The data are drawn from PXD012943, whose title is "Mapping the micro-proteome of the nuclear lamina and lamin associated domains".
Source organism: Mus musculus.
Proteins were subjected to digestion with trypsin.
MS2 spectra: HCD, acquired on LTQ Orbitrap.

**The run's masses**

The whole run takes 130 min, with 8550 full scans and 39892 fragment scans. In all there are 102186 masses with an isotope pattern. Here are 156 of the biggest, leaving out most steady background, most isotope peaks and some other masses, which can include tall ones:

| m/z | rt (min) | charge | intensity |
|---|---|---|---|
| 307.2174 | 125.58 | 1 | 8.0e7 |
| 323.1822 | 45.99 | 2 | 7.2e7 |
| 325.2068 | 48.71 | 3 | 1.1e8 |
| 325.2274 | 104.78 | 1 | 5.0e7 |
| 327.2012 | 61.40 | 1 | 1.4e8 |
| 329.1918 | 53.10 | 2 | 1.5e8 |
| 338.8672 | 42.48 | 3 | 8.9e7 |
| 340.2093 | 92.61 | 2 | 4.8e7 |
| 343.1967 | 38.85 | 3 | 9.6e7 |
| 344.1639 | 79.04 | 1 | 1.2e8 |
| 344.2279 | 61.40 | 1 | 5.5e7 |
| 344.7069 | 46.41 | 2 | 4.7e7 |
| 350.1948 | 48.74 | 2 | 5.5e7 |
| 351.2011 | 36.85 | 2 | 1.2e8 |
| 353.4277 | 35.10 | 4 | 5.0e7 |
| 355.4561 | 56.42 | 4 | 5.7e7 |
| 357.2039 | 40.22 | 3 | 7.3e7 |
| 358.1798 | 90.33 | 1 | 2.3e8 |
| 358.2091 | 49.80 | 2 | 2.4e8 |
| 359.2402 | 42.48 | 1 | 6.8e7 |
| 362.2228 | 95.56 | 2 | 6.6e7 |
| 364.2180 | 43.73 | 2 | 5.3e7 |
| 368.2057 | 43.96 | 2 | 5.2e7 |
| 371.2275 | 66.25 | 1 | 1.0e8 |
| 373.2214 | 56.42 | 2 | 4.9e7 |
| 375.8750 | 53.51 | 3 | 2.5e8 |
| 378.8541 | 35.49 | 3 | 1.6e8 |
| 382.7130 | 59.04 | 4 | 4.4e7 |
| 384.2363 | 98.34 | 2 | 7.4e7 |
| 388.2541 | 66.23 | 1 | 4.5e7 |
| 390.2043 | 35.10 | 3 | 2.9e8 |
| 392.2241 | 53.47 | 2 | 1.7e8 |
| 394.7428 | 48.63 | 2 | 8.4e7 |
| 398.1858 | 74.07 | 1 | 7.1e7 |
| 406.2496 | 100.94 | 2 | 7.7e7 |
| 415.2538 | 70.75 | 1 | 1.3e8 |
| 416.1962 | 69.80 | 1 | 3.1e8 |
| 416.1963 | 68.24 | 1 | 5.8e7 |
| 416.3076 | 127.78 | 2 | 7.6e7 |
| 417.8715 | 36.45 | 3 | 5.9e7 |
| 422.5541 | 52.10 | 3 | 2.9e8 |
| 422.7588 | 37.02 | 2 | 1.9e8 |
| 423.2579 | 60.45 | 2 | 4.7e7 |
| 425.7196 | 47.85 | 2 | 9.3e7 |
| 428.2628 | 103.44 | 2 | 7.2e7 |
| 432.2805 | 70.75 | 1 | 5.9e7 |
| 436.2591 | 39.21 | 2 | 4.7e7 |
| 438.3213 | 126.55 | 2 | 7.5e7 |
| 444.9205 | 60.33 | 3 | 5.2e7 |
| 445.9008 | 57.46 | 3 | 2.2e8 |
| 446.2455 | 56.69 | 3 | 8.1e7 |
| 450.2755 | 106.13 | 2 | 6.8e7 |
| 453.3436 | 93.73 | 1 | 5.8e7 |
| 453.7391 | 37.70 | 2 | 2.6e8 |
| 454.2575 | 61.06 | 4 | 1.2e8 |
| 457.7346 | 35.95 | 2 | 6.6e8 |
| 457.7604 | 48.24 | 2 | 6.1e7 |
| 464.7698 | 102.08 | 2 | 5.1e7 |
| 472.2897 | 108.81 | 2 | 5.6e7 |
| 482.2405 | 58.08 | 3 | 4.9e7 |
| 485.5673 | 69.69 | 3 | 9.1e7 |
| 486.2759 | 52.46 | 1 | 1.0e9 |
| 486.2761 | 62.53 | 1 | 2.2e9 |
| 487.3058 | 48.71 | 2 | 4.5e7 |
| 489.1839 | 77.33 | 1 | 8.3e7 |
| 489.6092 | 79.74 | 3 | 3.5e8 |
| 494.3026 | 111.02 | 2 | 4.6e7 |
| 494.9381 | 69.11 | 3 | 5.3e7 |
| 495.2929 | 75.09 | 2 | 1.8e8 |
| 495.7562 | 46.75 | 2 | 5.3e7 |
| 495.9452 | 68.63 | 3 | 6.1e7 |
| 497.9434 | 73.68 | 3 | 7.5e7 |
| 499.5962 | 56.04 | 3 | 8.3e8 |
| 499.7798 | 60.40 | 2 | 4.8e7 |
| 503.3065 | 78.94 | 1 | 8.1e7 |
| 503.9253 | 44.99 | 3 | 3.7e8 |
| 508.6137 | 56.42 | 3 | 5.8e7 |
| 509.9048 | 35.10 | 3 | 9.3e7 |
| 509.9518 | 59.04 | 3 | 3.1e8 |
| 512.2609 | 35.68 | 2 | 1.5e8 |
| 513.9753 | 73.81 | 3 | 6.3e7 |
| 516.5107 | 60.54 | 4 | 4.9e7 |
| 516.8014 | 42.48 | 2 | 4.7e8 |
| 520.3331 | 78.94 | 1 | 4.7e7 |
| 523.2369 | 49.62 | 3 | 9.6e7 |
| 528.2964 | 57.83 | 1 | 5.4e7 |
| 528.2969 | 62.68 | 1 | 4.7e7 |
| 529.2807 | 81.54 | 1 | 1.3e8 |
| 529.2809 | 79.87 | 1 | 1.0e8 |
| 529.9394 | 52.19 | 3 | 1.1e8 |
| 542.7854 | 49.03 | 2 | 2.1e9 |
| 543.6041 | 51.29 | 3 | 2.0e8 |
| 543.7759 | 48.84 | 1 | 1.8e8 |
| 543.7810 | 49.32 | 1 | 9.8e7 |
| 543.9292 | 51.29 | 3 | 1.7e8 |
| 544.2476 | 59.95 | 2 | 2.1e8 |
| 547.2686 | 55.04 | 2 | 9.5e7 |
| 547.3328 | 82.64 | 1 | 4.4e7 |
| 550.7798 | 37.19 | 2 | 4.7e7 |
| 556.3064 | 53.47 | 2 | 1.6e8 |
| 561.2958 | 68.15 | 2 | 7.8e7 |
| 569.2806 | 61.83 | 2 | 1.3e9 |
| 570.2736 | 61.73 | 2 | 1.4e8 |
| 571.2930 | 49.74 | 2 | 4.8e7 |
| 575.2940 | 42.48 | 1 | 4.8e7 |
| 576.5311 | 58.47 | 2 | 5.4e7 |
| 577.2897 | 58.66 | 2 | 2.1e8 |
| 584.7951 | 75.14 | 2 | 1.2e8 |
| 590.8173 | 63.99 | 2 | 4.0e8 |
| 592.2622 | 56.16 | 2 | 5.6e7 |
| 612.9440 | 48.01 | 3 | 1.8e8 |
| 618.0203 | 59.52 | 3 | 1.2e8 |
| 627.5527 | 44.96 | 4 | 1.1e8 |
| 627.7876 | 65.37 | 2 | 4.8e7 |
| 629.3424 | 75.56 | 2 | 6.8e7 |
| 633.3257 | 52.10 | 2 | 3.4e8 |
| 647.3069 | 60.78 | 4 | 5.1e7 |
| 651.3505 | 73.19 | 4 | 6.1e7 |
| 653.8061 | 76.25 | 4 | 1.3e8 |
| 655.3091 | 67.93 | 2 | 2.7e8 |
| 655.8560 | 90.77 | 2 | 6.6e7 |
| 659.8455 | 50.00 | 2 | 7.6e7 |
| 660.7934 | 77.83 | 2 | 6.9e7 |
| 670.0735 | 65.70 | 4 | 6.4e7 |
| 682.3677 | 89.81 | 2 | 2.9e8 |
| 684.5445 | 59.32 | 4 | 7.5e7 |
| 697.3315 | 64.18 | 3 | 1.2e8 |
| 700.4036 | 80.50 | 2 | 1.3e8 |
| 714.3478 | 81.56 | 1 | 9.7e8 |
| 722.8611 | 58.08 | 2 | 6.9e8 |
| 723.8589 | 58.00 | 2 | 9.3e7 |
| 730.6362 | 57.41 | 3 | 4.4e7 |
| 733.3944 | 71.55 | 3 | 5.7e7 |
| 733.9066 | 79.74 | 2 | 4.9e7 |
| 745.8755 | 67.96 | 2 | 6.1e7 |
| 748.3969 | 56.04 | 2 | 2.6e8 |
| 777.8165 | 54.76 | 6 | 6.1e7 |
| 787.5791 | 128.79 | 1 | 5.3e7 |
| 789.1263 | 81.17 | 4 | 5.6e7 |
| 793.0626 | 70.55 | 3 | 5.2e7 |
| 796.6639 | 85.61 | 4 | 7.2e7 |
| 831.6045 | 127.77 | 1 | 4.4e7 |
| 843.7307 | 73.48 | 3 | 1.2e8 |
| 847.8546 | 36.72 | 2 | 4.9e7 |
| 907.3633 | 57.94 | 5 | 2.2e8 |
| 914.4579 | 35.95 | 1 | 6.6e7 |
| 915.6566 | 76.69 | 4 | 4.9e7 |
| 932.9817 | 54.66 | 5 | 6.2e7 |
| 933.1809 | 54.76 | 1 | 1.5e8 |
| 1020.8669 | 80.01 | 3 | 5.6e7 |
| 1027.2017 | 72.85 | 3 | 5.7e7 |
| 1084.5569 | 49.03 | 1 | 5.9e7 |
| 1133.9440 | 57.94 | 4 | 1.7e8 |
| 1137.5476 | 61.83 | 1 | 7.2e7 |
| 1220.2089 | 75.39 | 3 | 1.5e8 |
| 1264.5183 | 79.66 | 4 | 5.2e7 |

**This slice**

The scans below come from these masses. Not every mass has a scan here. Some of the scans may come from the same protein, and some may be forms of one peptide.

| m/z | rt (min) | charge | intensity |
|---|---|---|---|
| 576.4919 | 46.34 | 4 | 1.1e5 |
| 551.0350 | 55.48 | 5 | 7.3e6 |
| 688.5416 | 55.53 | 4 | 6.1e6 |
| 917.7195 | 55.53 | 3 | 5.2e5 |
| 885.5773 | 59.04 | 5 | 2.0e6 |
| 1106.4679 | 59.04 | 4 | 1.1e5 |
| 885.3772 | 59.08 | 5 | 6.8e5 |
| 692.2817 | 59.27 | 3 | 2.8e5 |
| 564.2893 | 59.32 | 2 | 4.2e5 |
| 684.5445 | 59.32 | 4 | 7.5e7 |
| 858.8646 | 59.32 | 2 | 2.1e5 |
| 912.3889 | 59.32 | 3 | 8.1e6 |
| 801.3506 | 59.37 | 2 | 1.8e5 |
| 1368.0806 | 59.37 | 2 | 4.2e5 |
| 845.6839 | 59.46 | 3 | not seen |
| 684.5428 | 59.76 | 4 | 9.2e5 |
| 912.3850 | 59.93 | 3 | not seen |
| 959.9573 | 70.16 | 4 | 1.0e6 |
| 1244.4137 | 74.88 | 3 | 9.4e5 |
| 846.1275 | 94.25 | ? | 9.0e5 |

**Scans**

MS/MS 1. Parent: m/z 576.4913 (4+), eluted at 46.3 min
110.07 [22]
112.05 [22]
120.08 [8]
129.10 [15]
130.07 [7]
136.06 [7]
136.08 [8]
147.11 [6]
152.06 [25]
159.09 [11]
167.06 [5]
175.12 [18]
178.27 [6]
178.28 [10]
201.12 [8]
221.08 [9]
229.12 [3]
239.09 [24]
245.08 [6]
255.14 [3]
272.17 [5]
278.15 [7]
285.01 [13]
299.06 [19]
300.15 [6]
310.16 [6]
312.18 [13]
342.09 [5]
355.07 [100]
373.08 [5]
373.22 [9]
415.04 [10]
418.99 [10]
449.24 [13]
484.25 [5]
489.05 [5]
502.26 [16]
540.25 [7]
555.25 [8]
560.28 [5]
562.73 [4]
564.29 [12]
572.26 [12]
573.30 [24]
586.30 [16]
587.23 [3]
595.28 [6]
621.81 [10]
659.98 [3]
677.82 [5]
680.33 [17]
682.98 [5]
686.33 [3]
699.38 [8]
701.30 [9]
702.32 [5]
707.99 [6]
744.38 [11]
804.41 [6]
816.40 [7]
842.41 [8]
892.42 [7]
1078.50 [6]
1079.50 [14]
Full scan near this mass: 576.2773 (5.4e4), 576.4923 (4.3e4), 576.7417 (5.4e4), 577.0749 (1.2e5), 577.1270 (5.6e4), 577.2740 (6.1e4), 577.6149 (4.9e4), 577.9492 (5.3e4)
ID: VEDNEDDDEDGEELLHHHR (confidence 99%)
Source protein: Prelamin-A/C (Lmna, P48678)
Marked peaks: 175.12 is y1; 312.18 is y2; 449.24 is y3; 586.30 is y4; 699.38 is y5; 564.29 is y9^2+; 621.81 is y10^2+; 686.33 is y11^2+; 229.12 is b2; 587.23 is b5; 677.82 is y11-NH3^2+; 201.12 is a2; 110.07 is imm H

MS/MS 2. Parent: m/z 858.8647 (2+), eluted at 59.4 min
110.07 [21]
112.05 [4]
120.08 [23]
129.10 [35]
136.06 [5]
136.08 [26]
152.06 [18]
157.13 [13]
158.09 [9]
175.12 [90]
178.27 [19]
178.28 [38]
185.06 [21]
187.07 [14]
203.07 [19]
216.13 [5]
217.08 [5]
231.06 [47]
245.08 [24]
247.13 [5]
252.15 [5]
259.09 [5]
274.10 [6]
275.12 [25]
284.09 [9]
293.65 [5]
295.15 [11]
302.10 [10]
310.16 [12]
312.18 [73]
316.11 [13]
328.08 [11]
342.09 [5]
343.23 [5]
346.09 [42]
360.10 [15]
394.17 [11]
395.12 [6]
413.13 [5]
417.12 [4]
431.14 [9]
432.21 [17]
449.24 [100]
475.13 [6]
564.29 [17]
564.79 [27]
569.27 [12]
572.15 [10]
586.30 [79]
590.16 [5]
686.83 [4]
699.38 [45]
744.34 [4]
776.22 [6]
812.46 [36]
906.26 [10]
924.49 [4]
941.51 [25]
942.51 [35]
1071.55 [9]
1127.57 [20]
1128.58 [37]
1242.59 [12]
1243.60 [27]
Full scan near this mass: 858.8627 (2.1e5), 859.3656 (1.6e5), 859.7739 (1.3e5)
Against scan 1, this peptide measures about 586.22 Da lighter. The peaks in common include that scan's y1, y2, y3, y4, y5 and y9^2+.
ID: DDDEDGEELLHHHR (confidence 99%)
Source protein: Prelamin-A/C (Lmna, P48678)
Marked peaks: 175.12 is y1; 312.18 is y2; 449.24 is y3; 586.30 is y4; 699.38 is y5; 812.46 is y6; 941.51 is y7; 1127.57 is y9; 564.29 is y9^2+; 1242.59 is y10; 231.06 is b2; 346.09 is b3; 475.13 is b4; 590.16 is b5; 776.22 is b7; 158.09 is y1-NH3; 295.15 is y2-NH3; 432.21 is y3-NH3; 569.27 is y4-NH3; 328.08 is b3-H2O; 572.15 is b5-H2O; 203.07 is a2; 187.07 is int. GE; 217.08 is int. DE-CO; 245.08 is int. DE; 247.13 is int. HH-CO; 259.09 is int. EE; 275.12 is int. HH; 284.09 is int. EDG-H2O; 302.10 is int. EDG; 316.11 is int. GEE; 342.09 is int. DDE-H2O; 360.10 is int. DDE; 417.12 is int. DEDG; 431.14 is int. EDGE; 110.07 is imm H

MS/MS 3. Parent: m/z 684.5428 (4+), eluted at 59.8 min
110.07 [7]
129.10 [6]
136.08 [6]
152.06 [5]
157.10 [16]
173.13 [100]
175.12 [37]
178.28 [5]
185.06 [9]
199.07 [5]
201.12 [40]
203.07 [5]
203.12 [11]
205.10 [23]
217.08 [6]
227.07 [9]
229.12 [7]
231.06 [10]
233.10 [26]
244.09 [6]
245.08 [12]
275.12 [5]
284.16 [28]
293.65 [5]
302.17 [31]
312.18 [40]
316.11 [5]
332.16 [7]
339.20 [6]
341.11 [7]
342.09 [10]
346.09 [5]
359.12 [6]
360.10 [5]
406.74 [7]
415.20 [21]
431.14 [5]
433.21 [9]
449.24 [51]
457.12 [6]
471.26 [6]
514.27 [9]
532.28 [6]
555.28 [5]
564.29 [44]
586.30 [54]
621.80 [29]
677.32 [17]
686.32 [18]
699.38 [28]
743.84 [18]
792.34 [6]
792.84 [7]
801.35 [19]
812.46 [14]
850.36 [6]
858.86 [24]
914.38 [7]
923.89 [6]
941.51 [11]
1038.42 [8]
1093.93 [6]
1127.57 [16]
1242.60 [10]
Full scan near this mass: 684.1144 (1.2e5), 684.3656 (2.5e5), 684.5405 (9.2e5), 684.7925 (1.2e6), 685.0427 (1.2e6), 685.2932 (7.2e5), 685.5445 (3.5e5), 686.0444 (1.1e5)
Relative to scan 1, the neutral mass is about 432.21 Da heavier. Recurring here: scan 1's y1, y2, y3, y4, y5, y9^2+, y10^2+ and y11^2+.
ID: SLTMVEDNEDDDEDGEELLHHHR (confidence 99%)
Source protein: Prelamin-A/C (Lmna, P48678)
Marked peaks: 175.12 is y1; 312.18 is y2; 449.24 is y3; 586.30 is y4; 293.65 is y4^2+; 699.38 is y5; 812.46 is y6; 406.74 is y6^2+; 941.51 is y7; 471.26 is y7^2+; 1127.57 is y9; 564.29 is y9^2+; 1242.60 is y10; 621.80 is y10^2+; 686.32 is y11^2+; 743.84 is y12^2+; 801.35 is y13^2+; 858.86 is y14^2+; 201.12 is b2; 302.17 is b3; 433.21 is b4; 532.28 is b5; 555.28 is y9-H2O^2+; 677.32 is y11-H2O^2+; 792.34 is y13-H2O^2+; 792.84 is y13-NH3^2+; 914.38 is y15-H2O^2+; 1093.93 is y18-NH3^2+; 284.16 is b3-H2O; 415.20 is b4-H2O; 514.27 is b5-H2O; 173.13 is a2; 203.07 is int. DD-CO; 205.10 is int. TM-CO; 217.08 is int. ED-CO; 227.07 is int. ED-H2O; 229.12 is int. VE; 231.06 is int. DD; 233.10 is int. TM; 244.09 is int. NE; 245.08 is int. ED; 275.12 is int. HH; 316.11 is int. GEE; 332.16 is int. TMV; 341.11 is int. EDN-H2O; 342.09 is int. EDD-H2O; 346.09 is int. DDD; 359.12 is int. EDN; 360.10 is int. EDD; 431.14 is int. EDGE; 110.07 is imm H

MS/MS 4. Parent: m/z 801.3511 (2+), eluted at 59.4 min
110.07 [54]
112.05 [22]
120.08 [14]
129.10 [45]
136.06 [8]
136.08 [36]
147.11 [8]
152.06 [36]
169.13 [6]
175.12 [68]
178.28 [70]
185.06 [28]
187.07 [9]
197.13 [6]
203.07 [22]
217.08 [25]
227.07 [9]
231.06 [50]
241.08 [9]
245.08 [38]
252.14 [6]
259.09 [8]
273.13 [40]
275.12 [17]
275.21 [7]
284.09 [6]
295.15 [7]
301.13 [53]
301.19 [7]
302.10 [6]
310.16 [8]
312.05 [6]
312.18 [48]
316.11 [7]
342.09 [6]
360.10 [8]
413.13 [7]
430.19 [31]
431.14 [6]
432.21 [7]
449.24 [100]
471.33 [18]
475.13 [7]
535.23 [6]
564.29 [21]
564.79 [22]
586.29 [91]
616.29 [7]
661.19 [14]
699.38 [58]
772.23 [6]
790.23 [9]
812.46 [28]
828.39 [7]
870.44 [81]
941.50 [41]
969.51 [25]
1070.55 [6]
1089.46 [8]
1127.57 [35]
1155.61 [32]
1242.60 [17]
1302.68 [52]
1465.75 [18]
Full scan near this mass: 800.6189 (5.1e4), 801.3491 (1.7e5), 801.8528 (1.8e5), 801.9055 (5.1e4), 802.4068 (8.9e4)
Against scan 2, this peptide measures about 115.03 Da lighter. Shared peaks include that scan's y3, y4, y5, y6, y7, y9, y9^2+ and y10. Moved by the same mass: that scan's b4 to 360.10 (b3 here), b5 to 475.13 (b4 here), b7 to 661.19 (b6 here).
ID: DDEDGEELLHHHR (confidence 99%)
Source protein: Prelamin-A/C (Lmna, P48678)
Marked peaks: 175.12 is y1; 312.18 is y2; 449.24 is y3; 586.29 is y4; 699.38 is y5; 812.46 is y6; 941.50 is y7; 1070.55 is y8; 1127.57 is y9; 564.29 is y9^2+; 1242.60 is y10; 231.06 is b2; 360.10 is b3; 475.13 is b4; 661.19 is b6; 790.23 is b7; 295.15 is y2-NH3; 432.21 is y3-NH3; 342.09 is b3-H2O; 772.23 is b7-H2O; 203.07 is a2; 187.07 is int. GE; 217.08 is int. DE-CO; 227.07 is int. DE-H2O; 241.08 is int. EE-H2O; 245.08 is int. DE; 259.09 is int. EE; 275.12 is int. HH; 284.09 is int. EDG-H2O; 302.10 is int. EDG; 316.11 is int. GEE; 431.14 is int. EDGE; 110.07 is imm H; 564.79 is y9^2+ iso1

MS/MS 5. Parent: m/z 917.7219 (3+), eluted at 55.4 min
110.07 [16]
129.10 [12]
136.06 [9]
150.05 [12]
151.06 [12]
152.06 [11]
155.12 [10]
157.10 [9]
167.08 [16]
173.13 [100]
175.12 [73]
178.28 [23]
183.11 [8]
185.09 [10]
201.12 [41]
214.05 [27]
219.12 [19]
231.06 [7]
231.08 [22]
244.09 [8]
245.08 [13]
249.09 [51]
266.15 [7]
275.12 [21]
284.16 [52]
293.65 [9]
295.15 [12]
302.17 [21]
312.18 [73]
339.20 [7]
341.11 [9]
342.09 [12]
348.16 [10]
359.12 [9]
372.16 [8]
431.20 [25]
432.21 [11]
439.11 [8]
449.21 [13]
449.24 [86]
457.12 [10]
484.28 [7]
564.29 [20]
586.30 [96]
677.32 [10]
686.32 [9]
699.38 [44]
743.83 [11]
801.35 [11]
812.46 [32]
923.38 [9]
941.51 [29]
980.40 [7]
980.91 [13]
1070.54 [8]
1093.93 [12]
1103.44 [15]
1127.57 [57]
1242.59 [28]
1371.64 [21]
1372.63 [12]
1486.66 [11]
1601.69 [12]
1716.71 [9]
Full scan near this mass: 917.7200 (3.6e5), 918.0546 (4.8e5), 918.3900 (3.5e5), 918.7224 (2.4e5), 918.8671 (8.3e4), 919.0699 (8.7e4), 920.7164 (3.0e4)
Against scan 3, the neutral mass is about 16.00 Da heavier. Recurring here: that scan's y6, y7, y9, y9^2+, y10, y11^2+, y12^2+ and y13^2+. Moved by the same mass: that scan's b4 to 449.21.
ID: SLTM(ox)VEDNEDDDEDGEELLHHHR (confidence 99%)
Source protein: Prelamin-A/C (Lmna, P48678)
Marked peaks: 175.12 is y1; 312.18 is y2; 449.24 is y3; 586.30 is y4; 293.65 is y4^2+; 699.38 is y5; 812.46 is y6; 941.51 is y7; 1070.54 is y8; 1127.57 is y9; 564.29 is y9^2+; 1242.59 is y10; 1371.64 is y11; 686.32 is y11^2+; 1486.66 is y12; 743.83 is y12^2+; 1601.69 is y13; 801.35 is y13^2+; 1716.71 is y14; 923.38 is y15^2+; 980.40 is y16^2+; 201.12 is b2; 302.17 is b3; 449.21 is b4; 677.32 is b6; 295.15 is y2-NH3; 432.21 is y3-NH3; 1093.93 is y18-NH3^2+; 183.11 is b2-H2O; 284.16 is b3-H2O; 431.20 is b4-H2O; 484.28 is b5-CH4SO; 173.13 is a2; 231.06 is int. DD; 231.08 is int. TM(ox)-H2O; 244.09 is int. NE; 245.08 is int. ED; 249.09 is int. TM(ox); 275.12 is int. HH; 341.11 is int. EDN-H2O; 348.16 is int. TM(ox)V; 359.12 is int. EDN; 110.07 is imm H; 980.91 is y16^2+ iso1

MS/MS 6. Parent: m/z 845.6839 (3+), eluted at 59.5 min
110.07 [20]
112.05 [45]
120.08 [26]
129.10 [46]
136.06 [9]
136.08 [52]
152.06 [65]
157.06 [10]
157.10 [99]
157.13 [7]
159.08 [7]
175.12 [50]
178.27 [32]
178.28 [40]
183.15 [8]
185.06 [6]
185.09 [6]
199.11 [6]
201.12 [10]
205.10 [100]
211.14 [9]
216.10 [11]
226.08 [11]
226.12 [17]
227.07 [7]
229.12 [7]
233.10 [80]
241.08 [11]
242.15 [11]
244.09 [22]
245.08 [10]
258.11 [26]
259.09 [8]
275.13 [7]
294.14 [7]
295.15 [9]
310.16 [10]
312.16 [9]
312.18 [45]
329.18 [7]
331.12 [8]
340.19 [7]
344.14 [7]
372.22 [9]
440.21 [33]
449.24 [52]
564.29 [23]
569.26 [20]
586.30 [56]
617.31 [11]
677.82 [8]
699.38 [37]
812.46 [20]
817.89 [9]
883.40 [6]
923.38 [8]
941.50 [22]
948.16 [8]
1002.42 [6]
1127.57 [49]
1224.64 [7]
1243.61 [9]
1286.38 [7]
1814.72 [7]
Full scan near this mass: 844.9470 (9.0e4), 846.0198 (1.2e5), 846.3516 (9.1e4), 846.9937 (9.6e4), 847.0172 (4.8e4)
Compared with scan 3, the neutral mass is about 200.11 Da lighter. Recurring here: scan 3's y2, y3, y4, y5, y6, y7, y9 and y9^2+. Moved by the same mass: scan 3's b4 to 233.10 (b2 here).
ID: TMVEDNEDDDEDGEELLHHHR (confidence 99%)
Source protein: Prelamin-A/C (Lmna, P48678)
Marked peaks: 175.12 is y1; 312.18 is y2; 449.24 is y3; 586.30 is y4; 699.38 is y5; 812.46 is y6; 941.50 is y7; 1127.57 is y9; 564.29 is y9^2+; 923.38 is y15^2+; 233.10 is b2; 295.15 is y2-NH3; 205.10 is a2; 201.12 is int. VE-CO; 216.10 is int. NE-CO; 226.08 is int. NE-H2O; 227.07 is int. ED-H2O; 229.12 is int. VE; 241.08 is int. EE-H2O; 244.09 is int. NE; 245.08 is int. ED; 259.09 is int. EE; 275.13 is int. HH; 344.14 is int. VED; 110.07 is imm H

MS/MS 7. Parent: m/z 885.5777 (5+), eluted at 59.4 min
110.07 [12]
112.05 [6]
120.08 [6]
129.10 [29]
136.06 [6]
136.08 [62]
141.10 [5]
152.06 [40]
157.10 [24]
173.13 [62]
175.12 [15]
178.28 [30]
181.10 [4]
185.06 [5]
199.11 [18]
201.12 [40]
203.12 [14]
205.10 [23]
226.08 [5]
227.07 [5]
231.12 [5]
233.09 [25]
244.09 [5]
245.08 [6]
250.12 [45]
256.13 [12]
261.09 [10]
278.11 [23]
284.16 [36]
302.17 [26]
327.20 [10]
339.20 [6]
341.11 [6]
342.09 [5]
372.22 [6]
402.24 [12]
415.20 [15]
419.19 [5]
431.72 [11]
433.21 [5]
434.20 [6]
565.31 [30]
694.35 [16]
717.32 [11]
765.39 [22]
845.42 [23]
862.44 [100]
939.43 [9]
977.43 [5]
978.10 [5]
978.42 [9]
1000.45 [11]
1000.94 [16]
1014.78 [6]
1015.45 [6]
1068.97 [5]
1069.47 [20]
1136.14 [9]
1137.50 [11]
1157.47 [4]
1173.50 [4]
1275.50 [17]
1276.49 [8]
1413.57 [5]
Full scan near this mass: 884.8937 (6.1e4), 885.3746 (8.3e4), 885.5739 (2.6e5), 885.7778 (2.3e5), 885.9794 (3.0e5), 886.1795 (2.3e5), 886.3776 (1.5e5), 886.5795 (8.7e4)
ID: SLTMVEDNEDDDEDGEELLHHHRGSHC(cam)SGSGDPAEYNLR isolated at M+1 (confidence 90%)
Source protein: Prelamin-A/C (Lmna, P48678)
Marked peaks: 175.12 is y1; 402.24 is y3; 565.31 is y4; 694.35 is y5; 765.39 is y6; 862.44 is y7; 431.72 is y7^2+; 1068.97 is y19^2+; 1137.50 is y20^2+; 977.43 is y26^3+; 201.12 is b2; 302.17 is b3; 433.21 is b4; 845.42 is y7-NH3; 284.16 is b3-H2O; 415.20 is b4-H2O; 173.13 is a2; 203.12 is int. MV-CO; 205.10 is int. TM-CO; 226.08 is int. NE-H2O; 227.07 is int. ED-H2O; 231.12 is int. MV; 233.09 is int. TM; 244.09 is int. NE; 245.08 is int. ED; 250.12 is int. YN-CO; 278.11 is int. YN; 110.07 is imm H; 136.08 is imm Y; 1069.47 is y19^2+ iso1

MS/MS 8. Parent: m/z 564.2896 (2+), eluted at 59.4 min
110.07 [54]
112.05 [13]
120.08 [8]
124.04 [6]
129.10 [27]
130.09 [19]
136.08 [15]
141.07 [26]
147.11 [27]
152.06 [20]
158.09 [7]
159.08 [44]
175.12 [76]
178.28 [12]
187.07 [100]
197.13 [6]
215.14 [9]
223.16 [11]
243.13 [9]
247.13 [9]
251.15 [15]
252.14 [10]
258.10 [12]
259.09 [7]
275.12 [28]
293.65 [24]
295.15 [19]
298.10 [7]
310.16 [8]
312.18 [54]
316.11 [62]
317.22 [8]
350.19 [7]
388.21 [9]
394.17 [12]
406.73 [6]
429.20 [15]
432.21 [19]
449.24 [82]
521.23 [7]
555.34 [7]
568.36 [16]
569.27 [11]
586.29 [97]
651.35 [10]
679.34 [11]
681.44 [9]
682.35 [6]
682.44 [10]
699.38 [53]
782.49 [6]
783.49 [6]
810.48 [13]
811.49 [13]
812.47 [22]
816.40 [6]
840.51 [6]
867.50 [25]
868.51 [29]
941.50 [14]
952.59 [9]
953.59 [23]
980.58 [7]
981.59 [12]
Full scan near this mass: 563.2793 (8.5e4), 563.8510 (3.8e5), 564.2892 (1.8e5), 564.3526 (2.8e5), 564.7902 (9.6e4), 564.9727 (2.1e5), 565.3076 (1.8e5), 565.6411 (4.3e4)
Against scan 4, the neutral mass is about 474.12 Da lighter. Recurring here: scan 4's y1, y2, y3, y4, y5, y6 and y7. Shifted by that mass: scan 4's b6 to 187.07 (b2 here), b7 to 316.11 (b3 here).
ID: GEELLHHHR (confidence 99%)
Source protein: Prelamin-A/C (Lmna, P48678)
Marked peaks: 175.12 is y1; 312.18 is y2; 449.24 is y3; 586.29 is y4; 293.65 is y4^2+; 699.38 is y5; 350.19 is y5^2+; 812.47 is y6; 406.73 is y6^2+; 941.50 is y7; 187.07 is b2; 316.11 is b3; 429.20 is b4; 679.34 is b6; 816.40 is b7; 158.09 is y1-NH3; 295.15 is y2-NH3; 432.21 is y3-NH3; 569.27 is y4-NH3; 682.35 is y5-NH3; 298.10 is b3-H2O; 159.08 is a2; 651.35 is a6; 215.14 is int. EL-CO; 223.16 is int. LH-CO; 243.13 is int. EL; 247.13 is int. HH-CO; 251.15 is int. LH; 259.09 is int. EE; 275.12 is int. HH; 388.21 is int. LHH; 110.07 is imm H

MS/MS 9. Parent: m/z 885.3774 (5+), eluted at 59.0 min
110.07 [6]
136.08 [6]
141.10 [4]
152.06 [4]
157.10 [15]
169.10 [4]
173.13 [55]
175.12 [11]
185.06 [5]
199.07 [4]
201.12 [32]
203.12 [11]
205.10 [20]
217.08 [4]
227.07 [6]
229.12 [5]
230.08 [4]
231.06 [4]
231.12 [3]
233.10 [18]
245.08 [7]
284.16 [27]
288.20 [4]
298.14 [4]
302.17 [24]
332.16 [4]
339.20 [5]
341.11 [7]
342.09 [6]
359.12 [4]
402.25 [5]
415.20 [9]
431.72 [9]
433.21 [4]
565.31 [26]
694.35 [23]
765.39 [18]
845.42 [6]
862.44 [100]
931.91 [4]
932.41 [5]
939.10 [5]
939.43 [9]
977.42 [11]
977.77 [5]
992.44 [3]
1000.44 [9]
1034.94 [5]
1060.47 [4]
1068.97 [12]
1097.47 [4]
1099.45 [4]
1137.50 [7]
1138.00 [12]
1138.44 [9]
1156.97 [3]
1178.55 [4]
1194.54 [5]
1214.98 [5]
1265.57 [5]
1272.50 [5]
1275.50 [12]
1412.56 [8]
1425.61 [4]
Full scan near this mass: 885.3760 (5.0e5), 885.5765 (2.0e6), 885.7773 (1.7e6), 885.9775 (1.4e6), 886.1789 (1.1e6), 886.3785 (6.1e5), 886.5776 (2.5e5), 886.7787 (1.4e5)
Relative to scan 3, the neutral mass is about 1687.71 Da heavier. The peaks in common include that scan's b2, b3, b4 and y1. Shifted by that mass, divided by the ion's charge: that scan's y4^2+ to 1137.50 (y20^2+ here).
ID: SLTMVEDNEDDDEDGEELLHHHRGSHC(cam)SGSGDPAEYNLR (confidence 99%)
Source protein: Prelamin-A/C (Lmna, P48678)
Marked peaks: 175.12 is y1; 288.20 is y2; 402.25 is y3; 565.31 is y4; 694.35 is y5; 765.39 is y6; 862.44 is y7; 431.72 is y7^2+; 1178.55 is y11; 1265.57 is y12; 1425.61 is y13; 931.91 is y17^2+; 1000.44 is y18^2+; 1068.97 is y19^2+; 1137.50 is y20^2+; 939.10 is y25^3+; 201.12 is b2; 302.17 is b3; 433.21 is b4; 845.42 is y7-NH3; 1060.47 is y19-NH3^2+; 284.16 is b3-H2O; 415.20 is b4-H2O; 1272.50 is b22-NH3^2+; 173.13 is a2; 141.10 is int. PA-CO; 169.10 is int. PA; 203.12 is int. MV-CO; 205.10 is int. TM-CO; 217.08 is int. ED-CO; 227.07 is int. ED-H2O; 229.12 is int. VE; 230.08 is int. DN; 231.06 is int. DD; 231.12 is int. MV; 233.10 is int. TM; 245.08 is int. ED; 298.14 is int. PAE; 332.16 is int. TMV; 341.11 is int. EDN-H2O; 359.12 is int. EDN; 110.07 is imm H; 136.08 is imm Y; 932.41 is y17^2+ iso1; 939.43 is y25^3+ iso1; 1138.00 is y20^2+ iso1

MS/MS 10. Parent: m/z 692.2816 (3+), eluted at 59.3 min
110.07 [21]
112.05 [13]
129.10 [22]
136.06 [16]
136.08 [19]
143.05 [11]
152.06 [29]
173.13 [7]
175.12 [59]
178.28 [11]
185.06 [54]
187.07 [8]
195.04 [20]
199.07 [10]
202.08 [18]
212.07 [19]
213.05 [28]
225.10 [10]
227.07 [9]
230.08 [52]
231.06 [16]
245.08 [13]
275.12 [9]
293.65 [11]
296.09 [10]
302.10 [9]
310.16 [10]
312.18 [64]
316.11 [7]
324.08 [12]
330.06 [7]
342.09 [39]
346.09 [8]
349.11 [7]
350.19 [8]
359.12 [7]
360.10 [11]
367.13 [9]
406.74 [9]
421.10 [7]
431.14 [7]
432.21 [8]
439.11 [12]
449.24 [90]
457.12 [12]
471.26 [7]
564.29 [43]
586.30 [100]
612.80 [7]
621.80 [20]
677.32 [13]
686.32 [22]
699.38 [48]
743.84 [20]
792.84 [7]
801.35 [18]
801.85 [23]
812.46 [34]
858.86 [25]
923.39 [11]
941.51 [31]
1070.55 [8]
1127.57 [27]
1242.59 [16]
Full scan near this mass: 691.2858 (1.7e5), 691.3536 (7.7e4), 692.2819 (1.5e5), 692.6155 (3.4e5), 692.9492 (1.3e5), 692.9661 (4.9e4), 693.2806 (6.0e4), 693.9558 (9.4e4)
Against scan 1, this peptide measures about 228.11 Da lighter. The peaks in common include scan 1's y1, y2, y3, y4, y5, y9^2+, y10^2+ and y11^2+. Shifted by that mass: scan 1's b5 to 359.12 (b3 here).
ID: DNEDDDEDGEELLHHHR (confidence 99%)
Source protein: Prelamin-A/C (Lmna, P48678)
Marked peaks: 175.12 is y1; 312.18 is y2; 449.24 is y3; 586.30 is y4; 293.65 is y4^2+; 699.38 is y5; 350.19 is y5^2+; 812.46 is y6; 406.74 is y6^2+; 941.51 is y7; 471.26 is y7^2+; 1070.55 is y8; 1127.57 is y9; 564.29 is y9^2+; 1242.59 is y10; 621.80 is y10^2+; 686.32 is y11^2+; 743.84 is y12^2+; 801.35 is y13^2+; 858.86 is y14^2+; 923.39 is y15^2+; 230.08 is b2; 359.12 is b3; 432.21 is y3-NH3; 612.80 is y10-H2O^2+; 677.32 is y11-H2O^2+; 792.84 is y13-NH3^2+; 212.07 is b2-H2O; 213.05 is b2-NH3; 342.09 is b3-NH3; 457.12 is b4-NH3; 202.08 is a2; 187.07 is int. GE; 227.07 is int. ED-H2O; 231.06 is int. DD; 245.08 is int. ED; 275.12 is int. HH; 302.10 is int. EDG; 316.11 is int. GEE; 346.09 is int. DDD; 360.10 is int. EDD; 431.14 is int. EDGE; 110.07 is imm H; 801.85 is y13^2+ iso1

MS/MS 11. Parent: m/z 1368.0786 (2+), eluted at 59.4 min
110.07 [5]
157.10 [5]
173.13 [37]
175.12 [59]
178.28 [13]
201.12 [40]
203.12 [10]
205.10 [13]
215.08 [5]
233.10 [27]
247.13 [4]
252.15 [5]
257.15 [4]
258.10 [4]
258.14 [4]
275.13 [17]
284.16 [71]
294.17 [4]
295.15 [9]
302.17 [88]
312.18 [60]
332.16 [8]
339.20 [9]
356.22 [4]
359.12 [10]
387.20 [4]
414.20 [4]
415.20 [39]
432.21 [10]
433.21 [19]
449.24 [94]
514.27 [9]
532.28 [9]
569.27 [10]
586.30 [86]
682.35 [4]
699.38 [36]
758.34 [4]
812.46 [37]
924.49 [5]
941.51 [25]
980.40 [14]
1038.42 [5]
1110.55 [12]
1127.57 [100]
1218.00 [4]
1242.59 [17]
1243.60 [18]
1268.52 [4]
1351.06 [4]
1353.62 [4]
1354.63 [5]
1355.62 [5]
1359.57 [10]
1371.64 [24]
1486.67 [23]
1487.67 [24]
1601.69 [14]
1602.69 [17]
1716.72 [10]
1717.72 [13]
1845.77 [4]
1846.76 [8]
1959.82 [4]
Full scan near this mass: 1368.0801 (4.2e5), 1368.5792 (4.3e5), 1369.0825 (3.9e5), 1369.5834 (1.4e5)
The same neutral mass as scan 3, in a different charge state and at about the same time. The peaks in common include that scan's y2, y3, y4, y5, y6, y7, y9 and y10.
ID: SLTMVEDNEDDDEDGEELLHHHR (confidence 99%)
Source protein: Prelamin-A/C (Lmna, P48678)
Marked peaks: 175.12 is y1; 312.18 is y2; 449.24 is y3; 586.30 is y4; 699.38 is y5; 812.46 is y6; 941.51 is y7; 1127.57 is y9; 1242.59 is y10; 1371.64 is y11; 1486.67 is y12; 1601.69 is y13; 1716.72 is y14; 1845.77 is y15; 1959.82 is y16; 980.40 is y16^2+; 201.12 is b2; 302.17 is b3; 433.21 is b4; 532.28 is b5; 294.17 is y2-H2O; 295.15 is y2-NH3; 432.21 is y3-NH3; 569.27 is y4-NH3; 682.35 is y5-NH3; 924.49 is y7-NH3; 1110.55 is y9-NH3; 1353.62 is y11-H2O; 284.16 is b3-H2O; 415.20 is b4-H2O; 514.27 is b5-H2O; 758.34 is b7-H2O; 173.13 is a2; 1359.57 is p-NH3^2+; 205.10 is int. TM-CO; 215.08 is int. TM-H2O; 233.10 is int. TM; 247.13 is int. HH-CO; 275.13 is int. HH; 332.16 is int. TMV; 356.22 is int. ELL; 359.12 is int. EDN; 110.07 is imm H; 1243.60 is y10 iso1; 1354.63 is y11-H2O iso1; 1487.67 is y12 iso1; 1602.69 is y13 iso1; 1717.72 is y14 iso1; 1846.76 is y15 iso1

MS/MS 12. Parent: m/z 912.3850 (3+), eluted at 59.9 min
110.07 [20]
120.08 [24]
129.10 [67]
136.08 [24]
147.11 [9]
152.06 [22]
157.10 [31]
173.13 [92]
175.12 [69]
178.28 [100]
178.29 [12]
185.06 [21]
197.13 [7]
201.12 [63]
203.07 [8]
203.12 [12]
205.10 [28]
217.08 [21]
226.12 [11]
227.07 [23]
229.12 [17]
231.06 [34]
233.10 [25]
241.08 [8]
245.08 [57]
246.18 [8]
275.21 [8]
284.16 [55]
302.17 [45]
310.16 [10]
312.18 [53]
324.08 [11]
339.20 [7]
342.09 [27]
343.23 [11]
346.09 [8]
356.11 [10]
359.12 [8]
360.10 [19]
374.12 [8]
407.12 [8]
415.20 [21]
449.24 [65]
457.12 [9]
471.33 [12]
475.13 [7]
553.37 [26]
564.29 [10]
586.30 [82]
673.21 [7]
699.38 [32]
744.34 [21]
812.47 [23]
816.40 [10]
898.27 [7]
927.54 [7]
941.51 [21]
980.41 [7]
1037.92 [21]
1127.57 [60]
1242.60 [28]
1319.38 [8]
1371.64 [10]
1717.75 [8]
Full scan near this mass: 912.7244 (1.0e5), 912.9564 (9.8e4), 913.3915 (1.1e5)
The same neutral mass as scan 3, in a different charge state and at about the same time. Shared peaks include that scan's y3, y4, y5, y6, y7, y9, y9^2+ and y10.
ID: SLTMVEDNEDDDEDGEELLHHHR (confidence 99%)
Source protein: Prelamin-A/C (Lmna, P48678)
Marked peaks: 175.12 is y1; 312.18 is y2; 449.24 is y3; 586.30 is y4; 699.38 is y5; 812.47 is y6; 941.51 is y7; 1127.57 is y9; 564.29 is y9^2+; 1242.60 is y10; 1371.64 is y11; 980.41 is y16^2+; 1037.92 is y17^2+; 201.12 is b2; 302.17 is b3; 284.16 is b3-H2O; 415.20 is b4-H2O; 173.13 is a2; 203.07 is int. DD-CO; 205.10 is int. TM-CO; 217.08 is int. ED-CO; 227.07 is int. ED-H2O; 229.12 is int. VE; 231.06 is int. DD; 233.10 is int. TM; 245.08 is int. ED; 342.09 is int. EDD-H2O; 346.09 is int. DDD; 359.12 is int. EDN; 360.10 is int. EDD; 475.13 is int. EDDD; 110.07 is imm H

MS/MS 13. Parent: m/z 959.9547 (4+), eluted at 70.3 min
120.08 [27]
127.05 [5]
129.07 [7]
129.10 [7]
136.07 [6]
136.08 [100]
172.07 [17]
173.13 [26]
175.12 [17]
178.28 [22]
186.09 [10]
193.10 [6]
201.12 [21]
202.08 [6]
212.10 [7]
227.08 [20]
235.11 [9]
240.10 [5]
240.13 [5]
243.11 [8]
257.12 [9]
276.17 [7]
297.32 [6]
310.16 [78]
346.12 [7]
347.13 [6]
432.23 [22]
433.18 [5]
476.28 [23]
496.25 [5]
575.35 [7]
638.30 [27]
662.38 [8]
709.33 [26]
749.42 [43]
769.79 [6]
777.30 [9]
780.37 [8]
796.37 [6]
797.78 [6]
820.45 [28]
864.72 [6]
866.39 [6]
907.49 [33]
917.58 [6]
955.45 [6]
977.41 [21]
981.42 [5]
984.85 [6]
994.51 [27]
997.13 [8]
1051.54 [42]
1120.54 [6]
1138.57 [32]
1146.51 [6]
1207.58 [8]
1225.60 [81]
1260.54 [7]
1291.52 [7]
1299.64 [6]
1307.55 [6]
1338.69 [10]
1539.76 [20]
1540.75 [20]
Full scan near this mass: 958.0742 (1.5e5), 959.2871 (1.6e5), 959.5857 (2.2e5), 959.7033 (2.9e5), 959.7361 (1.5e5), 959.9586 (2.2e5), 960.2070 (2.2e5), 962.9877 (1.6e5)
ID: TVLC(cam)GTC(cam)GQPADK(bio)AAGGAGAQVGGSISSGSSASSVTVTR isolated at M+1 (confidence 35%)
Source protein: Prelamin-A/C (Lmna, P48678), if the peptide is right
Marked peaks: 175.12 is y1; 276.17 is y2; 476.28 is y4; 575.35 is y5; 662.38 is y6; 749.42 is y7; 820.45 is y8; 907.49 is y9; 994.51 is y10; 1051.54 is y11; 1138.57 is y12; 1225.60 is y13; 1338.69 is y14; 1539.76 is y17; 201.12 is b2; 977.41 is b9; 1260.54 is b12; 1120.54 is y12-H2O; 1207.58 is y13-H2O; 173.13 is a2; 955.45 is p-NH3^4+; 129.07 is int. AG; 186.09 is int. GQ; 202.08 is int. GGS; 243.11 is int. GGAG; 257.12 is int. GAQ; 346.12 is int. C(cam)GQ; 638.30 is int. PADK(bio); 709.33 is int. PADK(bio)A; 780.37 is int. PADK(bio)AA

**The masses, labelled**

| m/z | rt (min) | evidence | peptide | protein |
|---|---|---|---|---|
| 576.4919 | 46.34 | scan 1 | VEDNEDDDEDGEELLHHHR | Lmna |
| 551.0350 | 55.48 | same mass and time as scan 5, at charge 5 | SLTM(ox)VEDNEDDDEDGEELLHHHR | Lmna |
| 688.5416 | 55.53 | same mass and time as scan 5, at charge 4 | SLTM(ox)VEDNEDDDEDGEELLHHHR | Lmna |
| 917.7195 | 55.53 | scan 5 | SLTM(ox)VEDNEDDDEDGEELLHHHR | Lmna |
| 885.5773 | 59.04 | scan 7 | SLTMVEDNEDDDEDGEELLHHHRGSHC(cam)SGSGDPAEYNLR isolated at M+1 | Lmna |
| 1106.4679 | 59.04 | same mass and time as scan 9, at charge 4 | SLTMVEDNEDDDEDGEELLHHHRGSHC(cam)SGSGDPAEYNLR | Lmna |
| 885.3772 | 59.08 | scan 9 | SLTMVEDNEDDDEDGEELLHHHRGSHC(cam)SGSGDPAEYNLR | Lmna |
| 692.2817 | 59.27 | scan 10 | DNEDDDEDGEELLHHHR | Lmna |
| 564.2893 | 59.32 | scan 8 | GEELLHHHR | Lmna |
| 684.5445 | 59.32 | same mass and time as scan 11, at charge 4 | SLTMVEDNEDDDEDGEELLHHHR | Lmna |
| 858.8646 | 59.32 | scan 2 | DDDEDGEELLHHHR | Lmna |
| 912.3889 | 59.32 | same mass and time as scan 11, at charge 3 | SLTMVEDNEDDDEDGEELLHHHR | Lmna |
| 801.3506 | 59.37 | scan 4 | DDEDGEELLHHHR | Lmna |
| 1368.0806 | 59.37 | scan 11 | SLTMVEDNEDDDEDGEELLHHHR | Lmna |
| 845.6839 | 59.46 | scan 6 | TMVEDNEDDDEDGEELLHHHR | Lmna |
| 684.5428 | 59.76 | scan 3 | SLTMVEDNEDDDEDGEELLHHHR | Lmna |
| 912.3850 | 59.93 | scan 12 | SLTMVEDNEDDDEDGEELLHHHR | Lmna |
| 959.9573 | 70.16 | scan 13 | TVLC(cam)GTC(cam)GQPADK(bio)AAGGAGAQVGGSISSGSSASSVTVTR isolated at M+1 (only a guess) | Lmna, if the peptide is right |
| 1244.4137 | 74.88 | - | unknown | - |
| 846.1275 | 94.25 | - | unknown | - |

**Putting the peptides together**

- Scans 1, 2, 3, 4, 5, 6, 7, 8, 9, 10, 11 and 12: 8 peptides of Prelamin-A/C (Lmna, P48678). These scans cover residues 546-584 of its 665 residues. Scan 13 may belong here too.